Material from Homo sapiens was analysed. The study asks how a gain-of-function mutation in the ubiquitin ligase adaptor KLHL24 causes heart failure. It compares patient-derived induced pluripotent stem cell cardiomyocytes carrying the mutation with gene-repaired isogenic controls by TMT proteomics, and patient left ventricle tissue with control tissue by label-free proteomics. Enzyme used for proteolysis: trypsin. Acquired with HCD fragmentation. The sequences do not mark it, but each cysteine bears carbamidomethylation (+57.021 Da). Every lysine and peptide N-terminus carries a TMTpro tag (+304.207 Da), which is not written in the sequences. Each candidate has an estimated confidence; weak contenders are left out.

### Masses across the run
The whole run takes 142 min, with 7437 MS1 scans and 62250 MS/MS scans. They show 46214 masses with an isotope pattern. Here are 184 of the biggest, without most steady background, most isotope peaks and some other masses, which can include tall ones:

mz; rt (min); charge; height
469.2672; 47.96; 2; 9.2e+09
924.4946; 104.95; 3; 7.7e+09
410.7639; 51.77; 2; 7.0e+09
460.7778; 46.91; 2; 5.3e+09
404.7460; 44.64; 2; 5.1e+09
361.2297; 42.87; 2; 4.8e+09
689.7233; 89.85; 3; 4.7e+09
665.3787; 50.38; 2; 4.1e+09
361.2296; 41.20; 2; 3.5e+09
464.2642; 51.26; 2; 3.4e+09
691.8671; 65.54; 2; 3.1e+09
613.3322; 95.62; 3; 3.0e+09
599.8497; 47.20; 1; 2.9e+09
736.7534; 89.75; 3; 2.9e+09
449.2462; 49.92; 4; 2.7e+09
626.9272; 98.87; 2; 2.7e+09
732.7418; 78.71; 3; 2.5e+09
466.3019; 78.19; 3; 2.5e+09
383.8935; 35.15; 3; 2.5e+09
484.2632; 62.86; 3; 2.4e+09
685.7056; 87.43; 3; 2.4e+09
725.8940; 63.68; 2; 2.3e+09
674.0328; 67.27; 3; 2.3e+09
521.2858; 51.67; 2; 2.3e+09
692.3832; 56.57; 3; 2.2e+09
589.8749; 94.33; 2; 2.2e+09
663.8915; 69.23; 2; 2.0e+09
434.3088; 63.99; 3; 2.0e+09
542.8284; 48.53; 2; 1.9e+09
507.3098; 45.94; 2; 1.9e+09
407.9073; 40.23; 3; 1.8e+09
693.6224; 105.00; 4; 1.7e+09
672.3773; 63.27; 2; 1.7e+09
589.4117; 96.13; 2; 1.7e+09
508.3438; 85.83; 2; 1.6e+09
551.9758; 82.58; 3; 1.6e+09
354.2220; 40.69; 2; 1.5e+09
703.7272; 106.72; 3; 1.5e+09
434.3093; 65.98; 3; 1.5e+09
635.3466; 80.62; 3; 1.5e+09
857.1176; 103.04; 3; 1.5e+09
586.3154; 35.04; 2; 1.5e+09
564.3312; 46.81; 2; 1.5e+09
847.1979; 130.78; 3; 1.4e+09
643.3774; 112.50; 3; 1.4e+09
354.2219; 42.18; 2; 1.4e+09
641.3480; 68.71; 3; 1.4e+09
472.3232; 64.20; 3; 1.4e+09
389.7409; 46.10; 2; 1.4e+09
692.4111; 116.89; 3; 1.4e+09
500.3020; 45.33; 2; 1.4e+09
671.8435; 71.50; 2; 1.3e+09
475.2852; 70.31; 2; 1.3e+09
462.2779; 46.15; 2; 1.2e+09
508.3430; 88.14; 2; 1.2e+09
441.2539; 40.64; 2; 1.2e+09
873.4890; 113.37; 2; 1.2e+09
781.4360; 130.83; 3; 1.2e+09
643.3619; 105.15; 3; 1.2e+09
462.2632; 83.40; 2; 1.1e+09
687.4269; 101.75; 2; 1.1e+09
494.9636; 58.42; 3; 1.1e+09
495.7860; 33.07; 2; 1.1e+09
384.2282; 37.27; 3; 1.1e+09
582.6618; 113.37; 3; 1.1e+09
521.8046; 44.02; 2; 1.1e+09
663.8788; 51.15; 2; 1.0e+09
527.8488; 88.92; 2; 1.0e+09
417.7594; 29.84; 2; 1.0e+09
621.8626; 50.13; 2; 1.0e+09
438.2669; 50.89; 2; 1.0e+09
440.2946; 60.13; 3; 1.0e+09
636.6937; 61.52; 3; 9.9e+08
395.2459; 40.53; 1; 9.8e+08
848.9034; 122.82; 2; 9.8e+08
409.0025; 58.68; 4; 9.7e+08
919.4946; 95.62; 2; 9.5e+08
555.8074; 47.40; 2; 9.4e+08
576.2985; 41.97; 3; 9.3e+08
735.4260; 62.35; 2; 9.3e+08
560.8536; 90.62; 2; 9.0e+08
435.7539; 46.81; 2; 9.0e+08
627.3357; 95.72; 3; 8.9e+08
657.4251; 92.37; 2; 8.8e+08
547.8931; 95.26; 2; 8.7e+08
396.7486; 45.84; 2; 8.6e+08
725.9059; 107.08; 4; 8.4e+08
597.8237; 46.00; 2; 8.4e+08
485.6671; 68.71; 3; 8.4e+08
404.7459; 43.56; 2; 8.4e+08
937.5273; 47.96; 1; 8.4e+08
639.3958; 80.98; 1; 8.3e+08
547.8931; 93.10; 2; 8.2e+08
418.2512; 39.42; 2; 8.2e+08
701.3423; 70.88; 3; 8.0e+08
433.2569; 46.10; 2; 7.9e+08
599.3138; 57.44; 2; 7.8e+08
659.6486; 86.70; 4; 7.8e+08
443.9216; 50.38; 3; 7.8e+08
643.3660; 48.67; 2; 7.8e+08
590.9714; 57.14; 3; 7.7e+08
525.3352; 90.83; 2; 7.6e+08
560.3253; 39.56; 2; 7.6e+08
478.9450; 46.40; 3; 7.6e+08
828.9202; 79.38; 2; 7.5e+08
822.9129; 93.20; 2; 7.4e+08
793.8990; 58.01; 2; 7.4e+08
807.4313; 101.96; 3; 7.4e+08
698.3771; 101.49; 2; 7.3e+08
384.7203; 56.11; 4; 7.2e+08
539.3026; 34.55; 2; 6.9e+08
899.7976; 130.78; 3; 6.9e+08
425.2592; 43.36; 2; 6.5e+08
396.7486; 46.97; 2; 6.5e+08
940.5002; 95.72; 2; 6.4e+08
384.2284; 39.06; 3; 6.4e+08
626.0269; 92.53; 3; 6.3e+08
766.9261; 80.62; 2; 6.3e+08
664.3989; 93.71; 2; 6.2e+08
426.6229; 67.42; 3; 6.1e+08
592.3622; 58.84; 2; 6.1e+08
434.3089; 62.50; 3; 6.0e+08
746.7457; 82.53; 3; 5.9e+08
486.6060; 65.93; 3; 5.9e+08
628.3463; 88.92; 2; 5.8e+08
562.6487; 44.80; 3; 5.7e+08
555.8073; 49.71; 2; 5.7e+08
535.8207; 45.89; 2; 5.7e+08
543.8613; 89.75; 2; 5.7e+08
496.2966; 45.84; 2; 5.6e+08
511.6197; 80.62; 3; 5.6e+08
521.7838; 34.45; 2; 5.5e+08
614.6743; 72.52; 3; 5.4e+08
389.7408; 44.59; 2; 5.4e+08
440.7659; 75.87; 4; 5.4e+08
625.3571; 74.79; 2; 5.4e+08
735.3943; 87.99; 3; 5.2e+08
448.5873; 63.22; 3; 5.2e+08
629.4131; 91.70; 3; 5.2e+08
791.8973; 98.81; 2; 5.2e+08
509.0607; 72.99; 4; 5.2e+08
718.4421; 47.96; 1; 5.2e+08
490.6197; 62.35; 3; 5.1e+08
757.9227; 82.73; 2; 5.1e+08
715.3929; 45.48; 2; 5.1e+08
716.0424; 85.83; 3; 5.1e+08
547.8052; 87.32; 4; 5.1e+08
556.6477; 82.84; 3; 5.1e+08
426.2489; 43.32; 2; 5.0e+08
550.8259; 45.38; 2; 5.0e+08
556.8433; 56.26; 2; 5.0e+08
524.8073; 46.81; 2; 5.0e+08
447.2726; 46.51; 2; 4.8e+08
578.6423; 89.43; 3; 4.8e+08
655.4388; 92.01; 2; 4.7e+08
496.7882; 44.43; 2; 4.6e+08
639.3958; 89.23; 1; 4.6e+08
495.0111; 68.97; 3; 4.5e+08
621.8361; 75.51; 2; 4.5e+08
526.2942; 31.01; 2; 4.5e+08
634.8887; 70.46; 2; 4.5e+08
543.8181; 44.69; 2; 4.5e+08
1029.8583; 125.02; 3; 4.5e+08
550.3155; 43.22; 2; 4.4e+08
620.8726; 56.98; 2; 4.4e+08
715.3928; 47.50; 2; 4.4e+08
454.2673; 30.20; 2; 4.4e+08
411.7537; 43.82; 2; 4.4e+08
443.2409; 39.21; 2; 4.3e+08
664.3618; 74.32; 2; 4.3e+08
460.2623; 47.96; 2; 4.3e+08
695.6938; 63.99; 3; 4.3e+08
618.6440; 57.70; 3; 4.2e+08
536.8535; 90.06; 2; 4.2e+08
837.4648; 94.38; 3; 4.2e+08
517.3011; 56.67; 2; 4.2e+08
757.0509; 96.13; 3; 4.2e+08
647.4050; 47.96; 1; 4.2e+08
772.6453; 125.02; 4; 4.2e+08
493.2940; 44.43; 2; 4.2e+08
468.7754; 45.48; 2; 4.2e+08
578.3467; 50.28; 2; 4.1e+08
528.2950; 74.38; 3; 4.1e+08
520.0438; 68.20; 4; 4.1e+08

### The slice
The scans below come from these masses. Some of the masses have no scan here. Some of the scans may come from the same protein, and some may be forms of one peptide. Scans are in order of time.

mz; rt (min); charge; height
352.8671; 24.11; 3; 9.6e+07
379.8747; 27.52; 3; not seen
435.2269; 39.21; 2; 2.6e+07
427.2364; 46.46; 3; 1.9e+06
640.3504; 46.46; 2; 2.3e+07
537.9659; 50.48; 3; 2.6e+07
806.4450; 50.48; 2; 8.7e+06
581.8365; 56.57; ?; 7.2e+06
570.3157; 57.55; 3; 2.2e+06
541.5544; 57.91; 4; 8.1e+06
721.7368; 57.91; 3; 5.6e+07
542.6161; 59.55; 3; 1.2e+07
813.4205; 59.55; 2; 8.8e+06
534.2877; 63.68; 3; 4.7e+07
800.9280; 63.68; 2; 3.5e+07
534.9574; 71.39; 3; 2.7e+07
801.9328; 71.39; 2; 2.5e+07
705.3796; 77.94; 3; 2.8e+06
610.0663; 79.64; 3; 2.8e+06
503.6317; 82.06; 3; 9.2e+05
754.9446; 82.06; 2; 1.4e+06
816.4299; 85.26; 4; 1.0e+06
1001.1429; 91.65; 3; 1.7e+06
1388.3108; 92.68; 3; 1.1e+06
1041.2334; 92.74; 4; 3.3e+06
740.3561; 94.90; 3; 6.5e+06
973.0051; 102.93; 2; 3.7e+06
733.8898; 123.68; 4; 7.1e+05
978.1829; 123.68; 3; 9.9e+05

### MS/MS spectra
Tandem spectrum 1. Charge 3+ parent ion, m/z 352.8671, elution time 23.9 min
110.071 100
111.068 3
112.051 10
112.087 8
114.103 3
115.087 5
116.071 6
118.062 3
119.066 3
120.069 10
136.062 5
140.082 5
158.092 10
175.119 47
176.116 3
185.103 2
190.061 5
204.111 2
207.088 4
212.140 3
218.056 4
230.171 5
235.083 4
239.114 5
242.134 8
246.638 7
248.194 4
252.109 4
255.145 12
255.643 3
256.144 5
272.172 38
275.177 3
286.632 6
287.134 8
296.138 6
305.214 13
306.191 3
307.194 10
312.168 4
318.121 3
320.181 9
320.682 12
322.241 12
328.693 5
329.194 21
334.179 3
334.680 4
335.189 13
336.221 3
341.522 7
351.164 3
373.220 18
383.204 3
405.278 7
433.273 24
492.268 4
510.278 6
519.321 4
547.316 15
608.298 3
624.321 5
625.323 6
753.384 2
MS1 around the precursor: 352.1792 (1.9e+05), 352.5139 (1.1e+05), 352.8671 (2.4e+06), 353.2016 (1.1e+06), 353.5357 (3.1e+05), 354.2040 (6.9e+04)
Identified fragments: none made
Proposed peptide: no confident match

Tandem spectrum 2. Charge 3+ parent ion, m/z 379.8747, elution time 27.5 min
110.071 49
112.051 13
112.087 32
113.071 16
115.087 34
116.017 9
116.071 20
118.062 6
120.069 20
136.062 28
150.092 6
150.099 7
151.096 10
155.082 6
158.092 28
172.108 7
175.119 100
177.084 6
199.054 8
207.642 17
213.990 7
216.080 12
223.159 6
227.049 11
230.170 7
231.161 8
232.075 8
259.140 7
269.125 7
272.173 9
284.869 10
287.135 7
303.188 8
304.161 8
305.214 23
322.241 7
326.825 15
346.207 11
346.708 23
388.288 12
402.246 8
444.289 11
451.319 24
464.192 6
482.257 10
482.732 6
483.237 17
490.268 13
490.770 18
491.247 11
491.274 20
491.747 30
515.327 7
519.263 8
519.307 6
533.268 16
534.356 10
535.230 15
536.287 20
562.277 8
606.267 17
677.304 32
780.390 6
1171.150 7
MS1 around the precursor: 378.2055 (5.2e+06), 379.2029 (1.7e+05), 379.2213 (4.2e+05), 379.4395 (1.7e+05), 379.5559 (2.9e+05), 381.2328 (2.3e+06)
Identified fragments: 175.119: y1 +R; 304.161: y2 +E; 464.192: y3 +C; 535.230: y4 +A; 606.267: y5 +A; 677.304: y6 +A; 231.161: b1++ +R; 482.257: b6++; 158.092: y1-NH3; 287.135: y2-NH3; 515.327: b2-NH3; 112.087: immonium R-NH3; 305.214: intact tag
Proposed peptide: RAAACER, very high
Source protein: Transforming growth factor beta-2 proprotein (TGFB2, P61812)

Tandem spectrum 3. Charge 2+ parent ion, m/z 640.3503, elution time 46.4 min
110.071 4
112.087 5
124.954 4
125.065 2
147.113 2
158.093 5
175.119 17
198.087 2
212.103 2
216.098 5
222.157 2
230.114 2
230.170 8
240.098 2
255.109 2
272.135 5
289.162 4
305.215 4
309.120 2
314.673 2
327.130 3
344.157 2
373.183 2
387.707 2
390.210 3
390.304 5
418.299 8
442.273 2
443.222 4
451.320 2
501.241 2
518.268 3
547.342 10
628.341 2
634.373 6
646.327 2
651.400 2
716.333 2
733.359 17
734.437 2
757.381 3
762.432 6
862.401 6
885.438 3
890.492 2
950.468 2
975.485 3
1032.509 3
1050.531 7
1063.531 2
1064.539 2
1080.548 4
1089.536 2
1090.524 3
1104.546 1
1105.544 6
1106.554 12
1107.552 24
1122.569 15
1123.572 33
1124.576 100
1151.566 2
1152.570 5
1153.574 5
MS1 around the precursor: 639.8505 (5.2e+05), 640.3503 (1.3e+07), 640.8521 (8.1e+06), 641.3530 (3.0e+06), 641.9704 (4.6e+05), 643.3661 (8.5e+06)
Identified fragments: 175.119: y1 +R; 289.162: y2 +N; 390.210: y3 +T; 518.268: y4 +Q; 646.327: y5 +Q; 733.359: y6 +S; 862.401: y7 +E; 418.299: b1 +L; 547.342: b2 +E; 634.373: b3 +S; 762.432: b4 +Q; 890.492: b5 +Q; 158.093: y1-NH3; 272.135: y2-NH3; 373.183: y3-NH3; 501.241: y4-NH3; 716.333: y6-NH3; 390.304: a1; 734.437: a4; 344.157: internal-SQQ; 112.087: immonium R-NH3; 305.215: intact tag
Proposed peptide: LESQQTNR, very high
Source protein: Transforming growth factor beta-2 proprotein (TGFB2, P61812)

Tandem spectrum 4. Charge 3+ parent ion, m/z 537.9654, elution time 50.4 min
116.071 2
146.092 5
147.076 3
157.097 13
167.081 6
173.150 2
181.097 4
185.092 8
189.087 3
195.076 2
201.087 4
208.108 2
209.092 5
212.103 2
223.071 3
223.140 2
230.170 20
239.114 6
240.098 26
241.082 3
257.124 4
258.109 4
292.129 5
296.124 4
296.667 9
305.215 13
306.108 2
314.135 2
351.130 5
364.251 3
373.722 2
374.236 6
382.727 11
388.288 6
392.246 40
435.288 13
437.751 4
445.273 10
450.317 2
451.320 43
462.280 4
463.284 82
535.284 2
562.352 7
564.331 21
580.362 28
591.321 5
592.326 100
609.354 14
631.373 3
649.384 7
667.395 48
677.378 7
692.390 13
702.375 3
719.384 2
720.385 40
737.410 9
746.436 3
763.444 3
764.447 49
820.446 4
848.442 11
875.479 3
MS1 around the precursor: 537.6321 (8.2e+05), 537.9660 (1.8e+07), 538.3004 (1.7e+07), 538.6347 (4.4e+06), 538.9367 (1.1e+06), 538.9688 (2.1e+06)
Identified fragments: 451.320: y1 +K; 580.362: y2 +E; 667.395: y3 +S; 764.447: y4 +P; 382.727: y4++; 392.246: b1 +S; 463.284: b2 +A; 592.326: b3 +E; 720.385: b4 +Q; 848.442: b5 +Q; 562.352: y2-H2O; 649.384: y3-H2O; 746.436: y4-H2O; 373.722: y4-H2O++; 875.479: y5-NH3; 437.751: y5-H2O++; 445.273: b2-H2O; 702.375: b4-H2O; 364.251: a1; 435.288: a2; 564.331: a3; 692.390: a4; 820.446: a5; 157.097: internal-PS-CO; 167.081: internal-PS-H2O; 185.092: internal-PS; 201.087: internal-AE; 240.098: internal-EQ-H2O; 257.124: internal-QQ; 258.109: internal-EQ; 296.124: internal-PSE-H2O; 314.135: internal-PSE; 305.215: intact tag
Proposed peptide: SAEQQPSEK, very high
Source protein: Calpastatin (CAST, P20810)

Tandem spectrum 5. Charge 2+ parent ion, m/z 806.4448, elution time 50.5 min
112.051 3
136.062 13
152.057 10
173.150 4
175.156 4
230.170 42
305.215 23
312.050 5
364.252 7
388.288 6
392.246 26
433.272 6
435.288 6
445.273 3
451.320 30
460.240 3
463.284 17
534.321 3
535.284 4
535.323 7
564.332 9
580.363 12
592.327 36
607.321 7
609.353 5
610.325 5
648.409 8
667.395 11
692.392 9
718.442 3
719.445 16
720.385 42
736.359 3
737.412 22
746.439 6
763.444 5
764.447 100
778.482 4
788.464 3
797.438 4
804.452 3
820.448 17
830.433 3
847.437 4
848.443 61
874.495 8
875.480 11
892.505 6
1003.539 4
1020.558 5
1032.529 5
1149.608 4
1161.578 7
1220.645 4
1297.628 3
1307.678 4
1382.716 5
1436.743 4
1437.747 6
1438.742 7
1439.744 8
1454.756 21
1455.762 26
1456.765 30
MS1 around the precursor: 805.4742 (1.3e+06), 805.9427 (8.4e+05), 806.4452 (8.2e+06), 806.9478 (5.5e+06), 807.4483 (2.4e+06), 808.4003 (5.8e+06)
The same neutral mass as scan 4, at another charge and at about the same time. Shared peaks include scan 4's b2, b3, b4, b5, y1, y2, y3 and y4.
Identified fragments: 451.320: y1 +K; 580.363: y2 +E; 667.395: y3 +S; 764.447: y4 +P; 892.505: y5 +Q; 1020.558: y6 +Q; 1149.608: y7 +E; 1220.645: y8 +A; 392.246: b1 +S; 463.284: b2 +A; 592.327: b3 +E; 720.385: b4 +Q; 848.443: b5 +Q; 1032.529: b7 +PS; 1161.578: b8 +E; 746.439: y4-H2O; 874.495: y5-H2O; 875.480: y5-NH3; 1003.539: y6-NH3; 445.273: b2-H2O; 830.433: b5-H2O; 364.252: a1; 435.288: a2; 564.332: a3; 692.392: a4; 820.448: a5; 797.438: parent-H2O++; 305.215: intact tag
Proposed peptide: SAEQQPSEK, very high
Source protein: Calpastatin (CAST, P20810)

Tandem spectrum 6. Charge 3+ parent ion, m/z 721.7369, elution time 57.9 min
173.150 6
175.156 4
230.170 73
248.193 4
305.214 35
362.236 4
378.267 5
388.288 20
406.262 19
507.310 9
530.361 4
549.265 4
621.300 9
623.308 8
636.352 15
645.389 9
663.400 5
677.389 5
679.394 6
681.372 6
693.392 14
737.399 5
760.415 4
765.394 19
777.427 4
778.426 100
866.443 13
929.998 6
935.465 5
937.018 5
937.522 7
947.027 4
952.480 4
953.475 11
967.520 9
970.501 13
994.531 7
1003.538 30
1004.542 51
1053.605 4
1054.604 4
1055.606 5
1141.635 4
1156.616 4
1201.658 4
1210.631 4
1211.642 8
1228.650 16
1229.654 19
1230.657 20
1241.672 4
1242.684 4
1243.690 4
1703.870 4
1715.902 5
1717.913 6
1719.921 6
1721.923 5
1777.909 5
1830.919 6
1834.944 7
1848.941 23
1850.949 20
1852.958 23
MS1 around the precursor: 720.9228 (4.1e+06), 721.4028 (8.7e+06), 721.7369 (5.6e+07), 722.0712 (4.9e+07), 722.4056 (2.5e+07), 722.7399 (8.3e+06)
Identified fragments: 681.372: y3 +KDD; 778.426: y4 +P; 406.262: b1 +T; 507.310: b2 +T; 636.352: b3 +E; 765.394: b4 +E; 866.443: b5 +T; 953.475: b6 +S; 693.392: b7++ +K; 760.415: y4-H2O; 935.465: b6-H2O; 378.267: a1; 737.399: a4; 645.389: internal-PKD; 305.214: intact tag
Proposed peptide: TTEETSKPKDD, very high
Source protein: Calpastatin (CAST, P20810)

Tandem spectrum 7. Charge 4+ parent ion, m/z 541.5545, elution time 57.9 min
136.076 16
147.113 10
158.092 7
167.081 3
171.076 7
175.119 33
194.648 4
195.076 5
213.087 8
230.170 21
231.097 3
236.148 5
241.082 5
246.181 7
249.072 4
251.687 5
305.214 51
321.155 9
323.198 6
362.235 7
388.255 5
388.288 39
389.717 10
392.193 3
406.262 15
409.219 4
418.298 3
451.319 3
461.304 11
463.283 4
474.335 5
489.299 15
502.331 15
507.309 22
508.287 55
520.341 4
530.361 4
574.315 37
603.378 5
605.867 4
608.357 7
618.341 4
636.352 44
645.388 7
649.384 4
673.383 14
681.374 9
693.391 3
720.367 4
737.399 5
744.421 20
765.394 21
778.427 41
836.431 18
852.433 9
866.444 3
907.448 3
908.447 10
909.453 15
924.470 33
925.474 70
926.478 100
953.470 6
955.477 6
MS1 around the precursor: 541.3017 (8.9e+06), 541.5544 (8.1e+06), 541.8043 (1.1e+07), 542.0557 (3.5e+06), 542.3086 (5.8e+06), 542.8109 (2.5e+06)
The same neutral mass as scan 6, at another charge and at about the same time. Recurring here: scan 6's b2, b3, b4, b5, b6, b7++, y3 and y4.
Identified fragments: 249.072: y2 +DD; 681.374: y3 +K; 778.427: y4 +P; 389.717: y4++; 605.867: y5++ +K; 649.384: y6++ +S; 406.262: b1 +T; 507.309: b2 +T; 636.352: b3 +E; 765.394: b4 +E; 866.444: b5 +T; 953.470: b6 +S; 693.391: b7++ +K; 489.299: b2-H2O; 618.341: b3-H2O; 608.357: a3; 737.399: a4; 925.474: a6; 645.388: internal-PKD; 305.214: intact tag
Proposed peptide: TTEETSKPKDD, very high
Source protein: Calpastatin (CAST, P20810)

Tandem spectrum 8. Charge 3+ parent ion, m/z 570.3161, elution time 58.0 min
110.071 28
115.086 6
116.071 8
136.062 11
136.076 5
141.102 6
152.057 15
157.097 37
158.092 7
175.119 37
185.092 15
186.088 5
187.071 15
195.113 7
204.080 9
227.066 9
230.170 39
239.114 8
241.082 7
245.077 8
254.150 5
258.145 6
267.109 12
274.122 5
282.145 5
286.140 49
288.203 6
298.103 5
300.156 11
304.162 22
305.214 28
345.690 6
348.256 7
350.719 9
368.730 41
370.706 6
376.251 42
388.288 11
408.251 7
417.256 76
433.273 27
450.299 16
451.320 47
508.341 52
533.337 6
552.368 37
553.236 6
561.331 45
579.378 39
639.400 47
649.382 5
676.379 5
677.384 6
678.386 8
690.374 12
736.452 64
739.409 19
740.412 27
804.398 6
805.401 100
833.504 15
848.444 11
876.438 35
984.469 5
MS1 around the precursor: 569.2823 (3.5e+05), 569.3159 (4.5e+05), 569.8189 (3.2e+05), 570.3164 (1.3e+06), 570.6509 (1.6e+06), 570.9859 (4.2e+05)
Identified fragments: 451.320: y1 +K; 552.368: y2 +T; 639.400: y3 +S; 736.452: y4 +P; 368.730: y4++; 833.504: y5 +P; 417.256: y5++; 376.251: b1 +A; 433.273: b2 +G; 561.331: b3 +Q; 690.374: b4 +E; 805.401: b5 +D; 876.438: b6 +A; 408.251: y5-H2O++; 348.256: a1; 533.337: a3; 848.444: a6; 157.097: internal-PS-CO; 158.092: internal-GQ-CO; 185.092: internal-PS; 186.088: internal-GQ; 187.071: internal-DA; 195.113: internal-PP; 227.066: internal-ED-H2O; 245.077: internal-ED; 282.145: internal-PPS; 286.140: internal-PST; 305.214: intact tag
Proposed peptide: AGQEDAPPSTK, very high
Source protein: Testis-specific Y-encoded-like protein 4 (TSPYL4, Q9UJ04)

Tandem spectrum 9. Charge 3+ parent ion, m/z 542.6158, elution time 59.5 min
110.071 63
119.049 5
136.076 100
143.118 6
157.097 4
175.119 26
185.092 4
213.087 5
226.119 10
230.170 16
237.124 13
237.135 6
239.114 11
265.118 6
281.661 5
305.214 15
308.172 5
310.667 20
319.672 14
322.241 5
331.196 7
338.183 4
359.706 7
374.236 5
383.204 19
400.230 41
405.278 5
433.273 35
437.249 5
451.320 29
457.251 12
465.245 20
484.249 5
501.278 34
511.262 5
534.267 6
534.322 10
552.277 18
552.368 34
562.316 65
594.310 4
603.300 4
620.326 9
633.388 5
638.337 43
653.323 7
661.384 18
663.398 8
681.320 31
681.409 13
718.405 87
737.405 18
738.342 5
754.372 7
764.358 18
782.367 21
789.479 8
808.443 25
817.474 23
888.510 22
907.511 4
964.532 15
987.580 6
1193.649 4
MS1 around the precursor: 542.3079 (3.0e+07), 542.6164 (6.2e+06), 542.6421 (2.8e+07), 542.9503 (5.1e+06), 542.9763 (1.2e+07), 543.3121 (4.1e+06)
Identified fragments: 451.320: y1 +K; 552.368: y2 +T; 681.409: y3 +E; 465.245: b1 +C; 552.277: b2 +S; 681.320: b3 +E; 782.367: b4 +T; 663.398: y3-H2O; 534.267: b2-H2O; 764.358: b4-H2O; 437.249: a1; 653.323: a3; 754.372: a4; 136.076: immonium Y; 305.214: intact tag
Proposed peptide: CSETYETK, very high
Source protein: SUN domain-containing protein 2 (SUN2, Q9UH99) (or a close relative)
Further peaks fit a co-eluting peptide: QEVGVAVHTPQR, 3+, precursor 542.31. Ions: 175.119: y1; 400.230: y3; 501.278: y4; 562.316: b2; 638.337: y5; 661.384: b3; 718.405: b4; 737.405: y6; 808.443: y7; 817.474: b5; 888.510: b6; 907.511: y8; 964.532: y9; 987.580: b7

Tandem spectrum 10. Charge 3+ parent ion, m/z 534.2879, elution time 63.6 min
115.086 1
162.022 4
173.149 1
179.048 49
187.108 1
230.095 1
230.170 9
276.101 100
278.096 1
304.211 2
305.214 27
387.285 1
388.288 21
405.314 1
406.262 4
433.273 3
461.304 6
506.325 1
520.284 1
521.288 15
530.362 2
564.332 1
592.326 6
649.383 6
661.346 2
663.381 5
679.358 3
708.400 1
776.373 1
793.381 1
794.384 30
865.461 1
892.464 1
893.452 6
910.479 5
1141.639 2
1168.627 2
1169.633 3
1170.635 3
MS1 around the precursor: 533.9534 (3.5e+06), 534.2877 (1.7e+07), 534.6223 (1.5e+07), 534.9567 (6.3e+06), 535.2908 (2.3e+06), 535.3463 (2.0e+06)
Identified fragments: 179.048: y1 +C; 276.101: y2 +P; 708.400: y3 +K; 406.262: b1 +T; 521.288: b2 +D; 592.326: b3 +A; 679.358: b4 +S; 794.384: b5 +D; 893.452: b6 +V; 663.381: b7++ +K; 661.346: b4-H2O; 776.373: b5-H2O; 564.332: a3; 865.461: a6; 530.362: internal-KP; 305.214: intact tag
Proposed peptide: TDASDVKPC, very high
Source protein: Beta-2-glycoprotein 1 (APOH, P02749)

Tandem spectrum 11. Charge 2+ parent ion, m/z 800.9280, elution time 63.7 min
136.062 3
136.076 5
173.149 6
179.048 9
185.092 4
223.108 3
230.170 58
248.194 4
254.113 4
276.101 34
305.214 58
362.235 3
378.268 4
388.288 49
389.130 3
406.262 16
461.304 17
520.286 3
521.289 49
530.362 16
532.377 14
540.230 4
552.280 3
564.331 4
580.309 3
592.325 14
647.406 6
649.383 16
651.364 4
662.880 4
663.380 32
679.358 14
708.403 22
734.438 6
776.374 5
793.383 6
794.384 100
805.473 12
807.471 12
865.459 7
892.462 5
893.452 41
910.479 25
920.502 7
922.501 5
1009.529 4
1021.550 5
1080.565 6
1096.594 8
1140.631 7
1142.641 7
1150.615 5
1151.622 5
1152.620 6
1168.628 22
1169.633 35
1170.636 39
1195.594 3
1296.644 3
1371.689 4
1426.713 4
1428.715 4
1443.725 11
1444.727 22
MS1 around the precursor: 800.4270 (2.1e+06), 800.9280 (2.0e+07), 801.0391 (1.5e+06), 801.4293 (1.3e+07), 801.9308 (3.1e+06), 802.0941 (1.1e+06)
Same neutral mass as scan 10, in a different charge state and at about the same time. Shared peaks include that scan's b3, b4, b5, b6, b7++, y1, y2 and y3.
Identified fragments: 179.048: y1 +C; 276.101: y2 +P; 708.403: y3 +K; 807.471: y4 +V; 922.501: y5 +D; 1009.529: y6 +S; 1080.565: y7 +A; 1195.594: y8 +D; 406.262: b1 +T; 521.289: b2 +D; 592.325: b3 +A; 679.358: b4 +S; 794.384: b5 +D; 893.452: b6 +V; 663.380: b7++ +K; 776.374: b5-H2O; 378.268: a1; 564.331: a3; 651.364: a4; 865.459: a6; 389.130: internal-DASD; 530.362: internal-KP; 532.377: internal-VK; 647.406: internal-DVK; 734.438: internal-SDVK; 305.214: intact tag
Proposed peptide: TDASDVKPC, very high
Source protein: Beta-2-glycoprotein 1 (APOH, P02749)

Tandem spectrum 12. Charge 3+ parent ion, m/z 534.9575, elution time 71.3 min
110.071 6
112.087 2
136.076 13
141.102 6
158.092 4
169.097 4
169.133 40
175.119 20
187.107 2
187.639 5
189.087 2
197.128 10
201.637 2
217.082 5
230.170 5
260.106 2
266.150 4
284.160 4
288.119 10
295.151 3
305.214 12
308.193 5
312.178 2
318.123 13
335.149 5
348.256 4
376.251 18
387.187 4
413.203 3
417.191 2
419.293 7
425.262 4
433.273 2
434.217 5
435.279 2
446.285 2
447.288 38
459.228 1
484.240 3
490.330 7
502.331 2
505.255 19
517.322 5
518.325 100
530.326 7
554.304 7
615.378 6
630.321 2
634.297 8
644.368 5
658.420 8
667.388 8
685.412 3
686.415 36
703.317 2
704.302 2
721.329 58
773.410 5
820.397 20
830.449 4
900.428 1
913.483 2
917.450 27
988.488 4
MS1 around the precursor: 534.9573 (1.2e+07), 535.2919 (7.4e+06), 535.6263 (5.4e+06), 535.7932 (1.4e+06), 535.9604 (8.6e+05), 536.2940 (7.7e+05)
Identified fragments: 175.119: y1 +R; 335.149: y2 +C; 434.217: y3 +V; 505.255: y4 +A; 634.297: y5 +E; 721.329: y6 +S; 820.397: y7 +V; 917.450: y8 +P; 459.228: y8++; 988.488: y9 +A; 376.251: b1 +A; 447.288: b2 +A; 518.325: b3 +A; 615.378: b4 +P; 686.415: b5 +A; 158.092: y1-NH3; 318.123: y2-NH3; 417.191: y3-NH3; 703.317: y6-H2O; 704.302: y6-NH3; 900.428: y8-NH3; 348.256: a1; 419.293: a2; 490.330: a3; 658.420: a5; 141.102: internal-AP-CO; 169.097: internal-AP; 169.133: internal-PV-CO; 187.107: internal-VS; 189.087: internal-SE-CO; 197.128: internal-PV; 217.082: internal-SE; 260.106: internal-VC; 266.150: internal-PAP; 284.160: internal-PVS; 288.119: internal-SEA; 387.187: internal-VSEA; 413.203: internal-PVSE; 484.240: internal-PVSEA; 112.087: immonium R-NH3; 305.214: intact tag
Proposed peptide: AAAPAPVSEAVCR, very high
Source protein: Calpastatin (CAST, P20810)

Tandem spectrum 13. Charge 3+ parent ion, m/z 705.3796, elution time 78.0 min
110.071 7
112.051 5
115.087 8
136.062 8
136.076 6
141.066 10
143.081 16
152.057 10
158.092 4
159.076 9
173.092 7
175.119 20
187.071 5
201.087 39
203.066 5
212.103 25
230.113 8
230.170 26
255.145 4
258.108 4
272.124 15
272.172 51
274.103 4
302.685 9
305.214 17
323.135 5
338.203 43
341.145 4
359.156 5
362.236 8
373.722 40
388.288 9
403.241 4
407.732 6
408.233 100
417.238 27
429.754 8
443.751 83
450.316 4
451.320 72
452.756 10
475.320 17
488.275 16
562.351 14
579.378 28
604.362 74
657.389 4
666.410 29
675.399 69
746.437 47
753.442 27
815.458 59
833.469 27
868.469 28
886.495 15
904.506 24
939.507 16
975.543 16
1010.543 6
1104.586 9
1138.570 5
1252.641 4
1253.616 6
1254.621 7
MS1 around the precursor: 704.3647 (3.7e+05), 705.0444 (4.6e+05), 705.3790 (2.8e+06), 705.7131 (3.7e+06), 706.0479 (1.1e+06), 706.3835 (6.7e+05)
Identified fragments: 451.320: y1 +K; 579.378: y2 +Q; 666.410: y3 +S; 753.442: y4 +S; 868.469: y5 +D; 939.507: y6 +A; 1010.543: y7 +A; 362.236: b1 +G; 475.320: b2 +L; 604.362: b3 +E; 675.399: b4 +A; 746.437: b5 +A; 833.469: b6 +S; 904.506: b7 +A; 975.543: b8 +A; 1104.586: b9 +E; 562.351: y2-NH3; 657.389: b4-H2O; 815.458: b6-H2O; 886.495: b7-H2O; 115.087: internal-AA-CO; 141.066: internal-AS-H2O; 143.081: internal-AA; 159.076: internal-AS; 173.092: internal-EA-CO; 187.071: internal-AD; 201.087: internal-EA; 203.066: internal-DS; 212.103: internal-AAS-H2O; 230.113: internal-AAS; 258.108: internal-AAD; 272.124: internal-EAA; 274.103: internal-ADS; 359.156: internal-EAAS; 305.214: intact tag
Proposed peptide: GLEAASAAEAADSSQK, very high
Source protein: Testis-specific Y-encoded-like protein 4 (TSPYL4, Q9UJ04)

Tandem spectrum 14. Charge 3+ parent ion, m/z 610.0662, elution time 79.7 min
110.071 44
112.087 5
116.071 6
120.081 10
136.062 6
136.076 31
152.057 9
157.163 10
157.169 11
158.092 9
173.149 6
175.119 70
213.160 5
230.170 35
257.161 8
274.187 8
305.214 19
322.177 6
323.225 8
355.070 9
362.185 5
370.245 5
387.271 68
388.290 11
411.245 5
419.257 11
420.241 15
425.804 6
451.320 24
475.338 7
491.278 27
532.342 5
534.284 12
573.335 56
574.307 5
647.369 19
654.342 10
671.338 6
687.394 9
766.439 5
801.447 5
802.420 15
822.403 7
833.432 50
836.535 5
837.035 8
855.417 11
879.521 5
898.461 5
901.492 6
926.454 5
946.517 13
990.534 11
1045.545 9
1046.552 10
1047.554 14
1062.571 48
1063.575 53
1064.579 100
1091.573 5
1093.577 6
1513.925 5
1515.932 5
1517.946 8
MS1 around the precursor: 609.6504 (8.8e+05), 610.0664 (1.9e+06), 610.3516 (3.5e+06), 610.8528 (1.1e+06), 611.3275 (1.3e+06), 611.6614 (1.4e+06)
Identified fragments: 451.320: y1 +K; 766.439: y4 +NNS; 879.521: y5 +L; 425.804: b2++ +KL; 475.338: b3++ +V; 305.214: intact tag
Proposed peptide: KLVLNNSK, high
Source protein: Tubulin-specific chaperone cofactor E-like protein (TBCEL, Q5QJ74)
Further peaks fit a co-eluting peptide: NLDADLVR, 2+, precursor 610.35. Ions: 175.119: y1; 274.187: y2; 387.271: y3; 532.342: b2; 573.335: y5; 647.369: b3; 801.447: y7; 833.432: b5; 946.517: b6

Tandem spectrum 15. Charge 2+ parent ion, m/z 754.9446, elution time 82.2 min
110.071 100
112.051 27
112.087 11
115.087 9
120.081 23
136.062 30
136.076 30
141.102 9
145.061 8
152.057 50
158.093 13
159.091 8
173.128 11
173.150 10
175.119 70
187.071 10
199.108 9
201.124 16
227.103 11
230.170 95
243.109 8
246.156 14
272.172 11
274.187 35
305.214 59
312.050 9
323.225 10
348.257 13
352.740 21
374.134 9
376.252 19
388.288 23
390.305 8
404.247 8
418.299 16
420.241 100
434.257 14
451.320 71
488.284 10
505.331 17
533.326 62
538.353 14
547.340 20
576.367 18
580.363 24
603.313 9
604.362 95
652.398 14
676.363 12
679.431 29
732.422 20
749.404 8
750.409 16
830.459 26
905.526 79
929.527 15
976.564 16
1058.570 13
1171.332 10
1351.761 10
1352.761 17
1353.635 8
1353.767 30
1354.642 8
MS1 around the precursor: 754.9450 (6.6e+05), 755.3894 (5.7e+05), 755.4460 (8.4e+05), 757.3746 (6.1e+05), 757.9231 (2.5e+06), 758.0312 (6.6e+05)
Identified fragments: 451.320: y1 +K; 580.363: y2 +E; 679.431: y3 +V; 905.526: y5 +PE; 976.564: y6 +A; 420.241: b1 +D; 533.326: b2 +L; 604.362: b3 +A; 830.459: b5 +PE; 929.527: b6 +V; 1058.570: b7 +E; 505.331: a2; 576.367: a3; 305.214: intact tag
Proposed peptide: DLAPEVEK, very high
Source protein: AP-1 complex subunit gamma-like 2 (AP1G2, O75843)

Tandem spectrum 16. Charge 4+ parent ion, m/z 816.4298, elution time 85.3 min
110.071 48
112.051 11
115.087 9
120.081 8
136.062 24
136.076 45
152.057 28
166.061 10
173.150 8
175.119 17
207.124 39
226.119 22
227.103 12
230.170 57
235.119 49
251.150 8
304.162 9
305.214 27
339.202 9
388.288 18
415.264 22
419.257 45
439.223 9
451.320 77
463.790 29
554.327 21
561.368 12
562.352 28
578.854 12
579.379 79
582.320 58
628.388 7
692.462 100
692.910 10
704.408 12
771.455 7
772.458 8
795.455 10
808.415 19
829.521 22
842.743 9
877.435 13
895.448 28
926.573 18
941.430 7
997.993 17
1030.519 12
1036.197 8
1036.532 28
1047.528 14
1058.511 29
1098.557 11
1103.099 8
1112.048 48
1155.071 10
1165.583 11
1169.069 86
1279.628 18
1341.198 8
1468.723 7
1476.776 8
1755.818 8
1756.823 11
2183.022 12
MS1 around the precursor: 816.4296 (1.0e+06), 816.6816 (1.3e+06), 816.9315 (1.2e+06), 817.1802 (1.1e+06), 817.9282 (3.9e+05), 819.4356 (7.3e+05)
Identified fragments: 451.320: y1 +K; 579.379: y2 +Q; 692.462: y3 +L; 829.521: y4 +H; 415.264: y4++; 926.573: y5 +P; 463.790: y5++; 1103.099: y16++; 1341.198: y20++; 419.257: b1 +N; 582.320: b2 +Y; 808.415: b4 +PE; 895.448: b5 +S; 1058.511: b6 +Y; 997.993: b14++; 1047.528: b15++ +V; 1112.048: b16++ +E; 1169.069: b17++ +N; 561.368: y2-H2O; 562.352: y2-NH3; 877.435: b5-H2O; 554.327: a2; 1030.519: a6; 207.124: internal-PH-CO; 226.119: internal-PQ; 227.103: internal-PE; 235.119: internal-PH; 251.150: internal-HL; 339.202: internal-PQL; 110.071: immonium H; 136.076: immonium Y; 305.214: intact tag
Proposed peptide: NYPESYPQLPRDETVENPHLQK, very high
Source protein: Protein SCAI (SCAI, Q8N9R8)

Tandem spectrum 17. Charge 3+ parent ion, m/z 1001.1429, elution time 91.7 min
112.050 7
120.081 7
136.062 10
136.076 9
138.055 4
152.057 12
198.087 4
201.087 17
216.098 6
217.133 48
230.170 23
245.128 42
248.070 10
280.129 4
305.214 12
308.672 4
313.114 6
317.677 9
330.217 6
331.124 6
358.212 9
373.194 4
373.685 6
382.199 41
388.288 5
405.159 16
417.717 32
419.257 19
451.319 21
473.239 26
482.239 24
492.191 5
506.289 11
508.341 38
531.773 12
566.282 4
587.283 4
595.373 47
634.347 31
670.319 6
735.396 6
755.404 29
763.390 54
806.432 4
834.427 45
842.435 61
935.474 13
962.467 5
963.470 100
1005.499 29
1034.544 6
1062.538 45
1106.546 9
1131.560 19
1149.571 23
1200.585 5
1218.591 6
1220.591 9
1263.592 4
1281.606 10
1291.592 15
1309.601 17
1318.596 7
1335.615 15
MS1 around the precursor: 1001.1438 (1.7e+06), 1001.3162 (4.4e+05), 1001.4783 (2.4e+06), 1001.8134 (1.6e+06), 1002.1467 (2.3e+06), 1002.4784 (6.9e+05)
Identified fragments: 451.319: y1 +K; 508.341: y2 +G; 595.373: y3 +S; 755.404: y4 +C; 842.435: y5 +S; 1005.499: y6 +Y; 1106.546: y7 +T; 1220.591: y8 +N; 1335.615: y9 +D; 419.257: b1 +N; 506.289: b2 +S; 634.347: b3 +Q; 763.390: b4 +E; 834.427: b5 +A; 963.470: b6 +E; 1062.538: b7 +V; 1149.571: b8 +S; 1309.601: b9 +C; 1318.596: y9-NH3; 1131.560: b8-H2O; 1291.592: b9-H2O; 735.396: a4; 806.432: a5; 935.474: a6; 1034.544: a7; 1281.606: a9; 198.087: internal-SQ-H2O; 201.087: internal-EA; 216.098: internal-SQ; 217.133: internal-PF-CO; 245.128: internal-PF; 248.070: internal-SC; 313.114: internal-DNT-H2O; 331.124: internal-DNT; 358.212: internal-PFI; 405.159: internal-CPF; 473.239: internal-PFID; 492.191: internal-SCPF; 587.283: internal-PFIDN; 120.081: immonium F; 136.076: immonium Y; 305.214: intact tag
Proposed peptide: NSQEAEVSCPFIDNTYSCSGK, very high
Source protein: RanBP-type and C3HC4-type zinc finger-containing protein 1 (RBCK1, Q9BYM8)

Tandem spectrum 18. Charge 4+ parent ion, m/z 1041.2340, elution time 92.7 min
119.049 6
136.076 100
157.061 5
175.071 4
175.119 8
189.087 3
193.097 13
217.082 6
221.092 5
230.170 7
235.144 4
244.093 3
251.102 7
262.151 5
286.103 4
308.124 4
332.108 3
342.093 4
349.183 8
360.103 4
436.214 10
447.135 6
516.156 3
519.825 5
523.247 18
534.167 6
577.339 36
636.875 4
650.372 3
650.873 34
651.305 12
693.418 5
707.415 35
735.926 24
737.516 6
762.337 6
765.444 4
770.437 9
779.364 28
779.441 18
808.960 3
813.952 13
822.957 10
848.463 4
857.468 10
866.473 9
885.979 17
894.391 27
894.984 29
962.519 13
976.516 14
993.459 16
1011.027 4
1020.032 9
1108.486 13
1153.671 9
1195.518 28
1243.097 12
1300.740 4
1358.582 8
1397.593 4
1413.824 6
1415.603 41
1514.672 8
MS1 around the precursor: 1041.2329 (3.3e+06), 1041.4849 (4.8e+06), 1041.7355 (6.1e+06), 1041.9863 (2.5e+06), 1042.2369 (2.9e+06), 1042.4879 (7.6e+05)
Identified fragments: 175.119: y1 +R; 262.151: y2 +S; 349.183: y3 +S; 436.214: y4 +S; 523.247: y5 +S; 651.305: y6 +Q; 779.364: y7 +Q; 894.391: y8 +D; 993.459: y9 +V; 1108.486: y10 +D; 1195.518: y11 +S; 1358.582: y12 +Y; 1415.603: y13 +G; 1514.672: y14 +V; 737.516: b1 +K; 519.825: b4++ +ATE; 1153.671: b5 +D; 577.339: b5++; 1300.740: b6 +F; 650.873: b6++; 1413.824: b7 +L; 707.415: b7++; 735.926: b8++ +G; 779.441: b9++ +S; 822.957: b10++ +S; 866.473: b11++ +S; 894.984: b12++ +G; 976.516: b13++ +Y; 1020.032: b14++ +S; 1243.097: b18++; 762.337: y7-NH3; 1397.593: y13-H2O; 770.437: b9-H2O++; 813.952: b10-H2O++; 857.468: b11-H2O++; 885.979: b12-H2O++; 1011.027: b14-H2O++; 157.061: internal-SS-H2O; 175.071: internal-SS; 189.087: internal-SE-CO; 193.097: internal-GY-CO; 217.082: internal-SE; 221.092: internal-GY; 244.093: internal-DQ; 251.102: internal-YS; 308.124: internal-SGY; 332.108: internal-SED; 342.093: internal-EDD-H2O; 360.103: internal-EDD; 447.135: internal-SEDD; 136.076: immonium Y
Proposed peptide: KATEDFLGSSSGYSSEDDYVGYSDVDQQSSSSR, very high
Source protein: SUN domain-containing protein 2 (SUN2, Q9UH99)

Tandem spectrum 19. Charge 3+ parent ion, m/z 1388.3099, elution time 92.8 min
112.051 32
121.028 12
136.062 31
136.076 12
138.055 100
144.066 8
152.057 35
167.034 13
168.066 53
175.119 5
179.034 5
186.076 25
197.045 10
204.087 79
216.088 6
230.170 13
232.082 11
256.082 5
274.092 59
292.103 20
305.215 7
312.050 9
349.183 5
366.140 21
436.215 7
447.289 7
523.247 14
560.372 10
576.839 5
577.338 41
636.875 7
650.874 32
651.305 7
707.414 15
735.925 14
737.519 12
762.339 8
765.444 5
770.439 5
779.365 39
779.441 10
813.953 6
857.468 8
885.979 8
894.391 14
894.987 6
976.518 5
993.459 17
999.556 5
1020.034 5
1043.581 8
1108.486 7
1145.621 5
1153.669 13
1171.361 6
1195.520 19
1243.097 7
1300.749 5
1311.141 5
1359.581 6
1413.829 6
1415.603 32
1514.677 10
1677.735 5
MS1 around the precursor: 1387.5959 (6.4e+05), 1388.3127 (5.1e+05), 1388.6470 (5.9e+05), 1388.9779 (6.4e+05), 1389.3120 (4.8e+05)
Identified fragments: 175.119: y1 +R; 349.183: y3 +SS; 436.215: y4 +S; 523.247: y5 +S; 651.305: y6 +Q; 779.365: y7 +Q; 894.391: y8 +D; 993.459: y9 +V; 1108.486: y10 +D; 1195.520: y11 +S; 1415.603: y13 +GY; 1514.677: y14 +V; 1677.735: y15 +Y; 737.519: b1 +K; 1153.669: b5; 577.338: b5++; 1300.749: b6 +F; 650.874: b6++; 1413.829: b7 +L; 707.414: b7++; 735.925: b8++ +G; 779.441: b9++ +S; 894.987: b12++ +SSG; 976.518: b13++ +Y; 1020.034: b14++ +S; 1243.097: b18++; 762.339: y7-NH3; 770.439: b9-H2O++; 813.953: b10-H2O++; 857.468: b11-H2O++; 885.979: b12-H2O++; 136.076: immonium Y; 305.215: intact tag
Proposed peptide: KATEDFLGSSSGYSSEDDYVGYSDVDQQSSSSR via the M+1 peak, very high
Source protein: SUN domain-containing protein 2 (SUN2, Q9UH99)

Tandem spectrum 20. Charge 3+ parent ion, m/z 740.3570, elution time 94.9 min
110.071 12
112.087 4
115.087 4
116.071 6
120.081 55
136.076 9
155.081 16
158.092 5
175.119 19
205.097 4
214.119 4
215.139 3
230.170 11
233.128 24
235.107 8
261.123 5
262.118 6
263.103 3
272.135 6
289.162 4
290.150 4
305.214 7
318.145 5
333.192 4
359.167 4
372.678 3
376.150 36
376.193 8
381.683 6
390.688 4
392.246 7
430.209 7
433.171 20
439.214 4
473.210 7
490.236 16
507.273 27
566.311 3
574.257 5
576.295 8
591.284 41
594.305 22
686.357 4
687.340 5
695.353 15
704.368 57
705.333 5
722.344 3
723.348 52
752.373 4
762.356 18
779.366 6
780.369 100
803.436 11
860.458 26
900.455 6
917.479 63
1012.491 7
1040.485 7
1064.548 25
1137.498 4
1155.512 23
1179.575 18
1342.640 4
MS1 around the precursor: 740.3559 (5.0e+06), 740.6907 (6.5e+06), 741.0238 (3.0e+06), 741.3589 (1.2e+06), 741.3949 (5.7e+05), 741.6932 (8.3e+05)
Identified fragments: 175.119: y1 +R; 289.162: y2 +N; 376.193: y3 +S; 490.236: y4 +N; 591.284: y5 +T; 704.368: y6 +L; 803.436: y7 +V; 860.458: y8 +G; 917.479: y9 +G; 1064.548: y10 +F; 1179.575: y11 +D; 1342.640: y12 +Y; 392.246: b1 +S; 507.273: b2 +D; 594.305: b3 +S; 723.348: b4 +E; 780.369: b5 +G; 1040.485: b7 +PY; 1155.512: b8 +D; 158.092: y1-NH3; 272.135: y2-NH3; 359.167: y3-NH3; 473.210: y4-NH3; 574.257: y5-NH3; 686.357: y6-H2O; 687.340: y6-NH3; 900.455: y9-NH3; 576.295: b3-H2O; 705.333: b4-H2O; 762.356: b5-H2O; 1137.498: b8-H2O; 566.311: a3; 695.353: a4; 752.373: a5; 1012.491: a7; 155.081: internal-GP; 205.097: internal-FG; 214.119: internal-GGV; 215.139: internal-LT; 233.128: internal-PY-CO; 235.107: internal-DF-CO; 261.123: internal-PY; 262.118: internal-FGG; 263.103: internal-DF; 318.145: internal-GPY; 376.150: internal-PYD; 433.171: internal-GPYD; 112.087: immonium R-NH3; 120.081: immonium F; 136.076: immonium Y; 305.214: intact tag
Proposed peptide: SDSEGPYDFGGVLTNSNR, very high
Source protein: Protein SCAI (SCAI, Q8N9R8)

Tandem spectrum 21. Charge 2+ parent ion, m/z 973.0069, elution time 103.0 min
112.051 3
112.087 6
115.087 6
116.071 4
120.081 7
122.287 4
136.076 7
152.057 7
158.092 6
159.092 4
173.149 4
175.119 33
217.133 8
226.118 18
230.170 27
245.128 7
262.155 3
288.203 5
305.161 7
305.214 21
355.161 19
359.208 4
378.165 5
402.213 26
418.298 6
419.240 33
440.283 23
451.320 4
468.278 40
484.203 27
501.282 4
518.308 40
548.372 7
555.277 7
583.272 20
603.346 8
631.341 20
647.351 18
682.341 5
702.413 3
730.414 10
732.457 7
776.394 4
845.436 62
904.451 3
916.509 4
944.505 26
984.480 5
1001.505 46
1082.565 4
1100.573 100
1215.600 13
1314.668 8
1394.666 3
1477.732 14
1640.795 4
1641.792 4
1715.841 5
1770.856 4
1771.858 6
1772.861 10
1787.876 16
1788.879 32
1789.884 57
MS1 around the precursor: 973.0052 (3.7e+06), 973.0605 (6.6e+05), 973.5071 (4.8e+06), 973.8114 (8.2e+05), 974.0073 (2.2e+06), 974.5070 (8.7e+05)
Identified fragments: 175.119: y1 +R; 419.240: y3 +PF; 518.308: y4 +V; 647.351: y5 +E; 776.394: y6 +E; 904.451: y7 +Q; 1001.505: y8 +P; 1100.573: y9 +V; 1215.600: y10 +D; 1314.668: y11 +V; 1477.732: y12 +Y; 468.278: b1 +Y; 631.341: b2 +Y; 730.414: b3 +V; 845.436: b4 +D; 944.505: b5 +V; 158.092: y1-NH3; 305.161: y2-NH3; 402.213: y3-NH3; 501.282: y4-NH3; 984.480: y8-NH3; 1082.565: y9-H2O; 440.283: a1; 603.346: a2; 702.413: a3; 916.509: a5; 217.133: internal-PF-CO; 226.118: internal-PQ; 245.128: internal-PF; 355.161: internal-PQE; 378.165: internal-YVD; 484.203: internal-PQEE; 583.272: internal-PQEEV; 112.087: immonium R-NH3; 120.081: immonium F; 136.076: immonium Y; 305.214: intact tag
Proposed peptide: YYVDVPQEEVPFR, very high
Source protein: Tubulin-specific chaperone cofactor E-like protein (TBCEL, Q5QJ74)

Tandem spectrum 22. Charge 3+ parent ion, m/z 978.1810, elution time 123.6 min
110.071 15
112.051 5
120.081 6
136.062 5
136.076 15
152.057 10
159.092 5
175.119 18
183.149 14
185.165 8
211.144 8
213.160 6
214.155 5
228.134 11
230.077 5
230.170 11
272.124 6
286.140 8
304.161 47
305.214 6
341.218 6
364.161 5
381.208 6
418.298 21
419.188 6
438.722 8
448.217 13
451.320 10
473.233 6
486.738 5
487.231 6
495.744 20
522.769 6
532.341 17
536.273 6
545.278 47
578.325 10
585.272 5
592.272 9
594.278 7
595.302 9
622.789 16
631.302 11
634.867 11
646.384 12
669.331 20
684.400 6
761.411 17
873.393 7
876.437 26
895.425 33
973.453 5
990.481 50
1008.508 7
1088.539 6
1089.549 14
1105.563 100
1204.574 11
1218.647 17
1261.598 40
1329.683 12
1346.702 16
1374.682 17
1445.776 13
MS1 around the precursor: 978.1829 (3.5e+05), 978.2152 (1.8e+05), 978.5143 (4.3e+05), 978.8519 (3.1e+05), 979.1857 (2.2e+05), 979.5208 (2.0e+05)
Identified fragments: 175.119: y1 +R; 304.161: y2 +E; 419.188: y3 +D; 669.331: y5 +HI; 895.425: y7 +PE; 448.217: y7++; 1008.508: y8 +L; 1105.563: y9 +P; 1218.647: y10 +L; 1346.702: y11 +Q; 1445.776: y12 +V; 418.298: b1 +L; 532.341: b2 +N; 646.384: b3 +N; 761.411: b4 +D; 876.437: b5 +D; 990.481: b6 +N; 1089.549: b7 +V; 1204.574: b8 +D; 1261.598: b9 +G; 1374.682: b10 +L; 1088.539: y9-NH3; 1329.683: y11-NH3; 973.453: b6-NH3; 183.149: internal-LP-CO; 185.165: internal-LV-CO; 211.144: internal-LP; 213.160: internal-LV; 228.134: internal-VQ; 230.077: internal-ND; 272.124: internal-VDG; 286.140: internal-DGL; 341.218: internal-LVQ; 364.161: internal-PEH; 592.272: internal-PEHID; 110.071: immonium H; 305.214: intact tag
Proposed peptide: LNNDDNVDGLLVQLPLPEHIDER, very high
Source protein: Bifunctional methylenetetrahydrofolate dehydrogenase/cyclohydrolase, mitochondrial (MTHFD2, P13995)

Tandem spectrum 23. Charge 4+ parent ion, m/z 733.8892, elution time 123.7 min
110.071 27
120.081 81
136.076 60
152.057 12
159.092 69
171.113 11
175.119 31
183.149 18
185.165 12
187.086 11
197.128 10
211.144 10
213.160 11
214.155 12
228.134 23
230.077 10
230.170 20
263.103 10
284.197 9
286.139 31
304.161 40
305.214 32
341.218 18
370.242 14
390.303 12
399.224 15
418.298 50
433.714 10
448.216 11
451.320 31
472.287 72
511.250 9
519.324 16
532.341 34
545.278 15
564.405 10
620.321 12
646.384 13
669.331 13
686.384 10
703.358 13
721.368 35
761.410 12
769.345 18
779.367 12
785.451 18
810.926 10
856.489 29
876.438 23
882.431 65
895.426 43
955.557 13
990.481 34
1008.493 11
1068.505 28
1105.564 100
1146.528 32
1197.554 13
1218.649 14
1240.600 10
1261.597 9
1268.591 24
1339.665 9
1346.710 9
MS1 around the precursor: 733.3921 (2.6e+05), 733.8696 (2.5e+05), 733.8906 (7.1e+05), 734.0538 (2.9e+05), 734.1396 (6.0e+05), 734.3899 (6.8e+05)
Same neutral mass as scan 22, at another charge and at about the same time. Shared peaks include that scan's y1, y2, y5, y7, y7++, y9, y10 and y11.
Identified fragments: 175.119: y1 +R; 304.161: y2 +E; 669.331: y5 +HID; 895.426: y7 +PE; 448.216: y7++; 1105.564: y9 +PL; 1218.649: y10 +L; 1346.710: y11 +Q; 418.298: b1 +L; 532.341: b2 +N; 646.384: b3 +N; 761.410: b4 +D; 876.438: b5 +D; 990.481: b6 +N; 1261.597: b9 +VDG; 390.303: a1; 284.197: internal-GLL; 286.139: internal-DGL; 341.218: internal-LVQ; 399.224: internal-DGLL; 110.071: immonium H; 305.214: intact tag
Proposed peptide: LNNDDNVDGLLVQLPLPEHIDER, very high
Source protein: Bifunctional methylenetetrahydrofolate dehydrogenase/cyclohydrolase, mitochondrial (MTHFD2, P13995)
Further peaks fit a co-eluting peptide: EGETYFDVVAVVDPVTR, 3+, precursor 734.05. Ions: 472.287: y4; 620.321: b3; 686.384: y6; 721.368: b4; 785.451: y7; 856.489: y8; 955.557: y9; 1146.528: b7

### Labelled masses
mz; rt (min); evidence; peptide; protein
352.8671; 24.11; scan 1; not assigned; -
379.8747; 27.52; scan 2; RAAACER; TGFB2
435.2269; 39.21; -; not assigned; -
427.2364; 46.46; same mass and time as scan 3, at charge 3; LESQQTNR; TGFB2
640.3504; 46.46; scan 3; LESQQTNR; TGFB2
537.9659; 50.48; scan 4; SAEQQPSEK; CAST
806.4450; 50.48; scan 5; SAEQQPSEK; CAST
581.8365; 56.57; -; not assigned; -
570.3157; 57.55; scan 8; AGQEDAPPSTK; TSPYL4
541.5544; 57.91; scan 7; TTEETSKPKDD; CAST
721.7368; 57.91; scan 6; TTEETSKPKDD; CAST
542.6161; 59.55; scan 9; CSETYETK; SUN2 (or a close relative)
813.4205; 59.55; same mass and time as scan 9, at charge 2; CSETYETK; SUN2 (or a close relative)
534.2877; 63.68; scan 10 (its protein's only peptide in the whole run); TDASDVKPC; APOH (rests on one peptide)
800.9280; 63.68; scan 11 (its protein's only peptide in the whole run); TDASDVKPC; APOH (rests on one peptide)
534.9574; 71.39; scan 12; AAAPAPVSEAVCR; CAST
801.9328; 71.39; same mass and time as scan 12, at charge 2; AAAPAPVSEAVCR; CAST
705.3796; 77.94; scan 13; GLEAASAAEAADSSQK; TSPYL4
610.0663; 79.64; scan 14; KLVLNNSK; TBCEL
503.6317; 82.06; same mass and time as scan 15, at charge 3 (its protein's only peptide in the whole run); DLAPEVEK; AP1G2 (rests on one peptide)
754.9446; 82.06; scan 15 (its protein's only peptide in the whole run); DLAPEVEK; AP1G2 (rests on one peptide)
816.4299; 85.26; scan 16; NYPESYPQLPRDETVENPHLQK; SCAI
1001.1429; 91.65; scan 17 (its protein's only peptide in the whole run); NSQEAEVSCPFIDNTYSCSGK; RBCK1 (rests on one peptide)
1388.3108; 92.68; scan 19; KATEDFLGSSSGYSSEDDYVGYSDVDQQSSSSR via the M+1 peak; SUN2
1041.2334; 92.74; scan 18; KATEDFLGSSSGYSSEDDYVGYSDVDQQSSSSR; SUN2
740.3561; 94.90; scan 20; SDSEGPYDFGGVLTNSNR; SCAI
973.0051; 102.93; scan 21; YYVDVPQEEVPFR; TBCEL
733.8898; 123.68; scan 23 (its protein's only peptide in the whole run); LNNDDNVDGLLVQLPLPEHIDER; MTHFD2 (rests on one peptide)
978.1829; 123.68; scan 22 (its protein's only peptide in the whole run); LNNDDNVDGLLVQLPLPEHIDER; MTHFD2 (rests on one peptide)

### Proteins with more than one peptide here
- Scans 2 and 3: 2 peptides of Transforming growth factor beta-2 proprotein (TGFB2, P61812). These scans cover residues 85-91 and 291-298 of its 414 residues.
- Scans 4, 5, 6, 7 and 12: 3 peptides of Calpastatin (CAST, P20810). These scans cover residues 87-95, 397-409 and 698-708 of its 708 residues.
- Scans 8 and 13: 2 peptides of Testis-specific Y-encoded-like protein 4 (TSPYL4, Q9UJ04). These scans cover residues 88-114 of its 414 residues.
- Scans 9, 18 and 19: 2 peptides of SUN domain-containing protein 2 (SUN2, Q9UH99). These scans cover residues 122-154 and 563-570 of its 717 residues. 1 of the peptides could also come from a close relative.
- Scans 14 and 21: 2 peptides of Tubulin-specific chaperone cofactor E-like protein (TBCEL, Q5QJ74). These scans cover residues 130-137 and 307-319 of its 424 residues.
- Scans 16 and 20: 2 peptides of Protein SCAI (SCAI, Q8N9R8). These scans cover residues 378-395 and 562-583 of its 606 residues.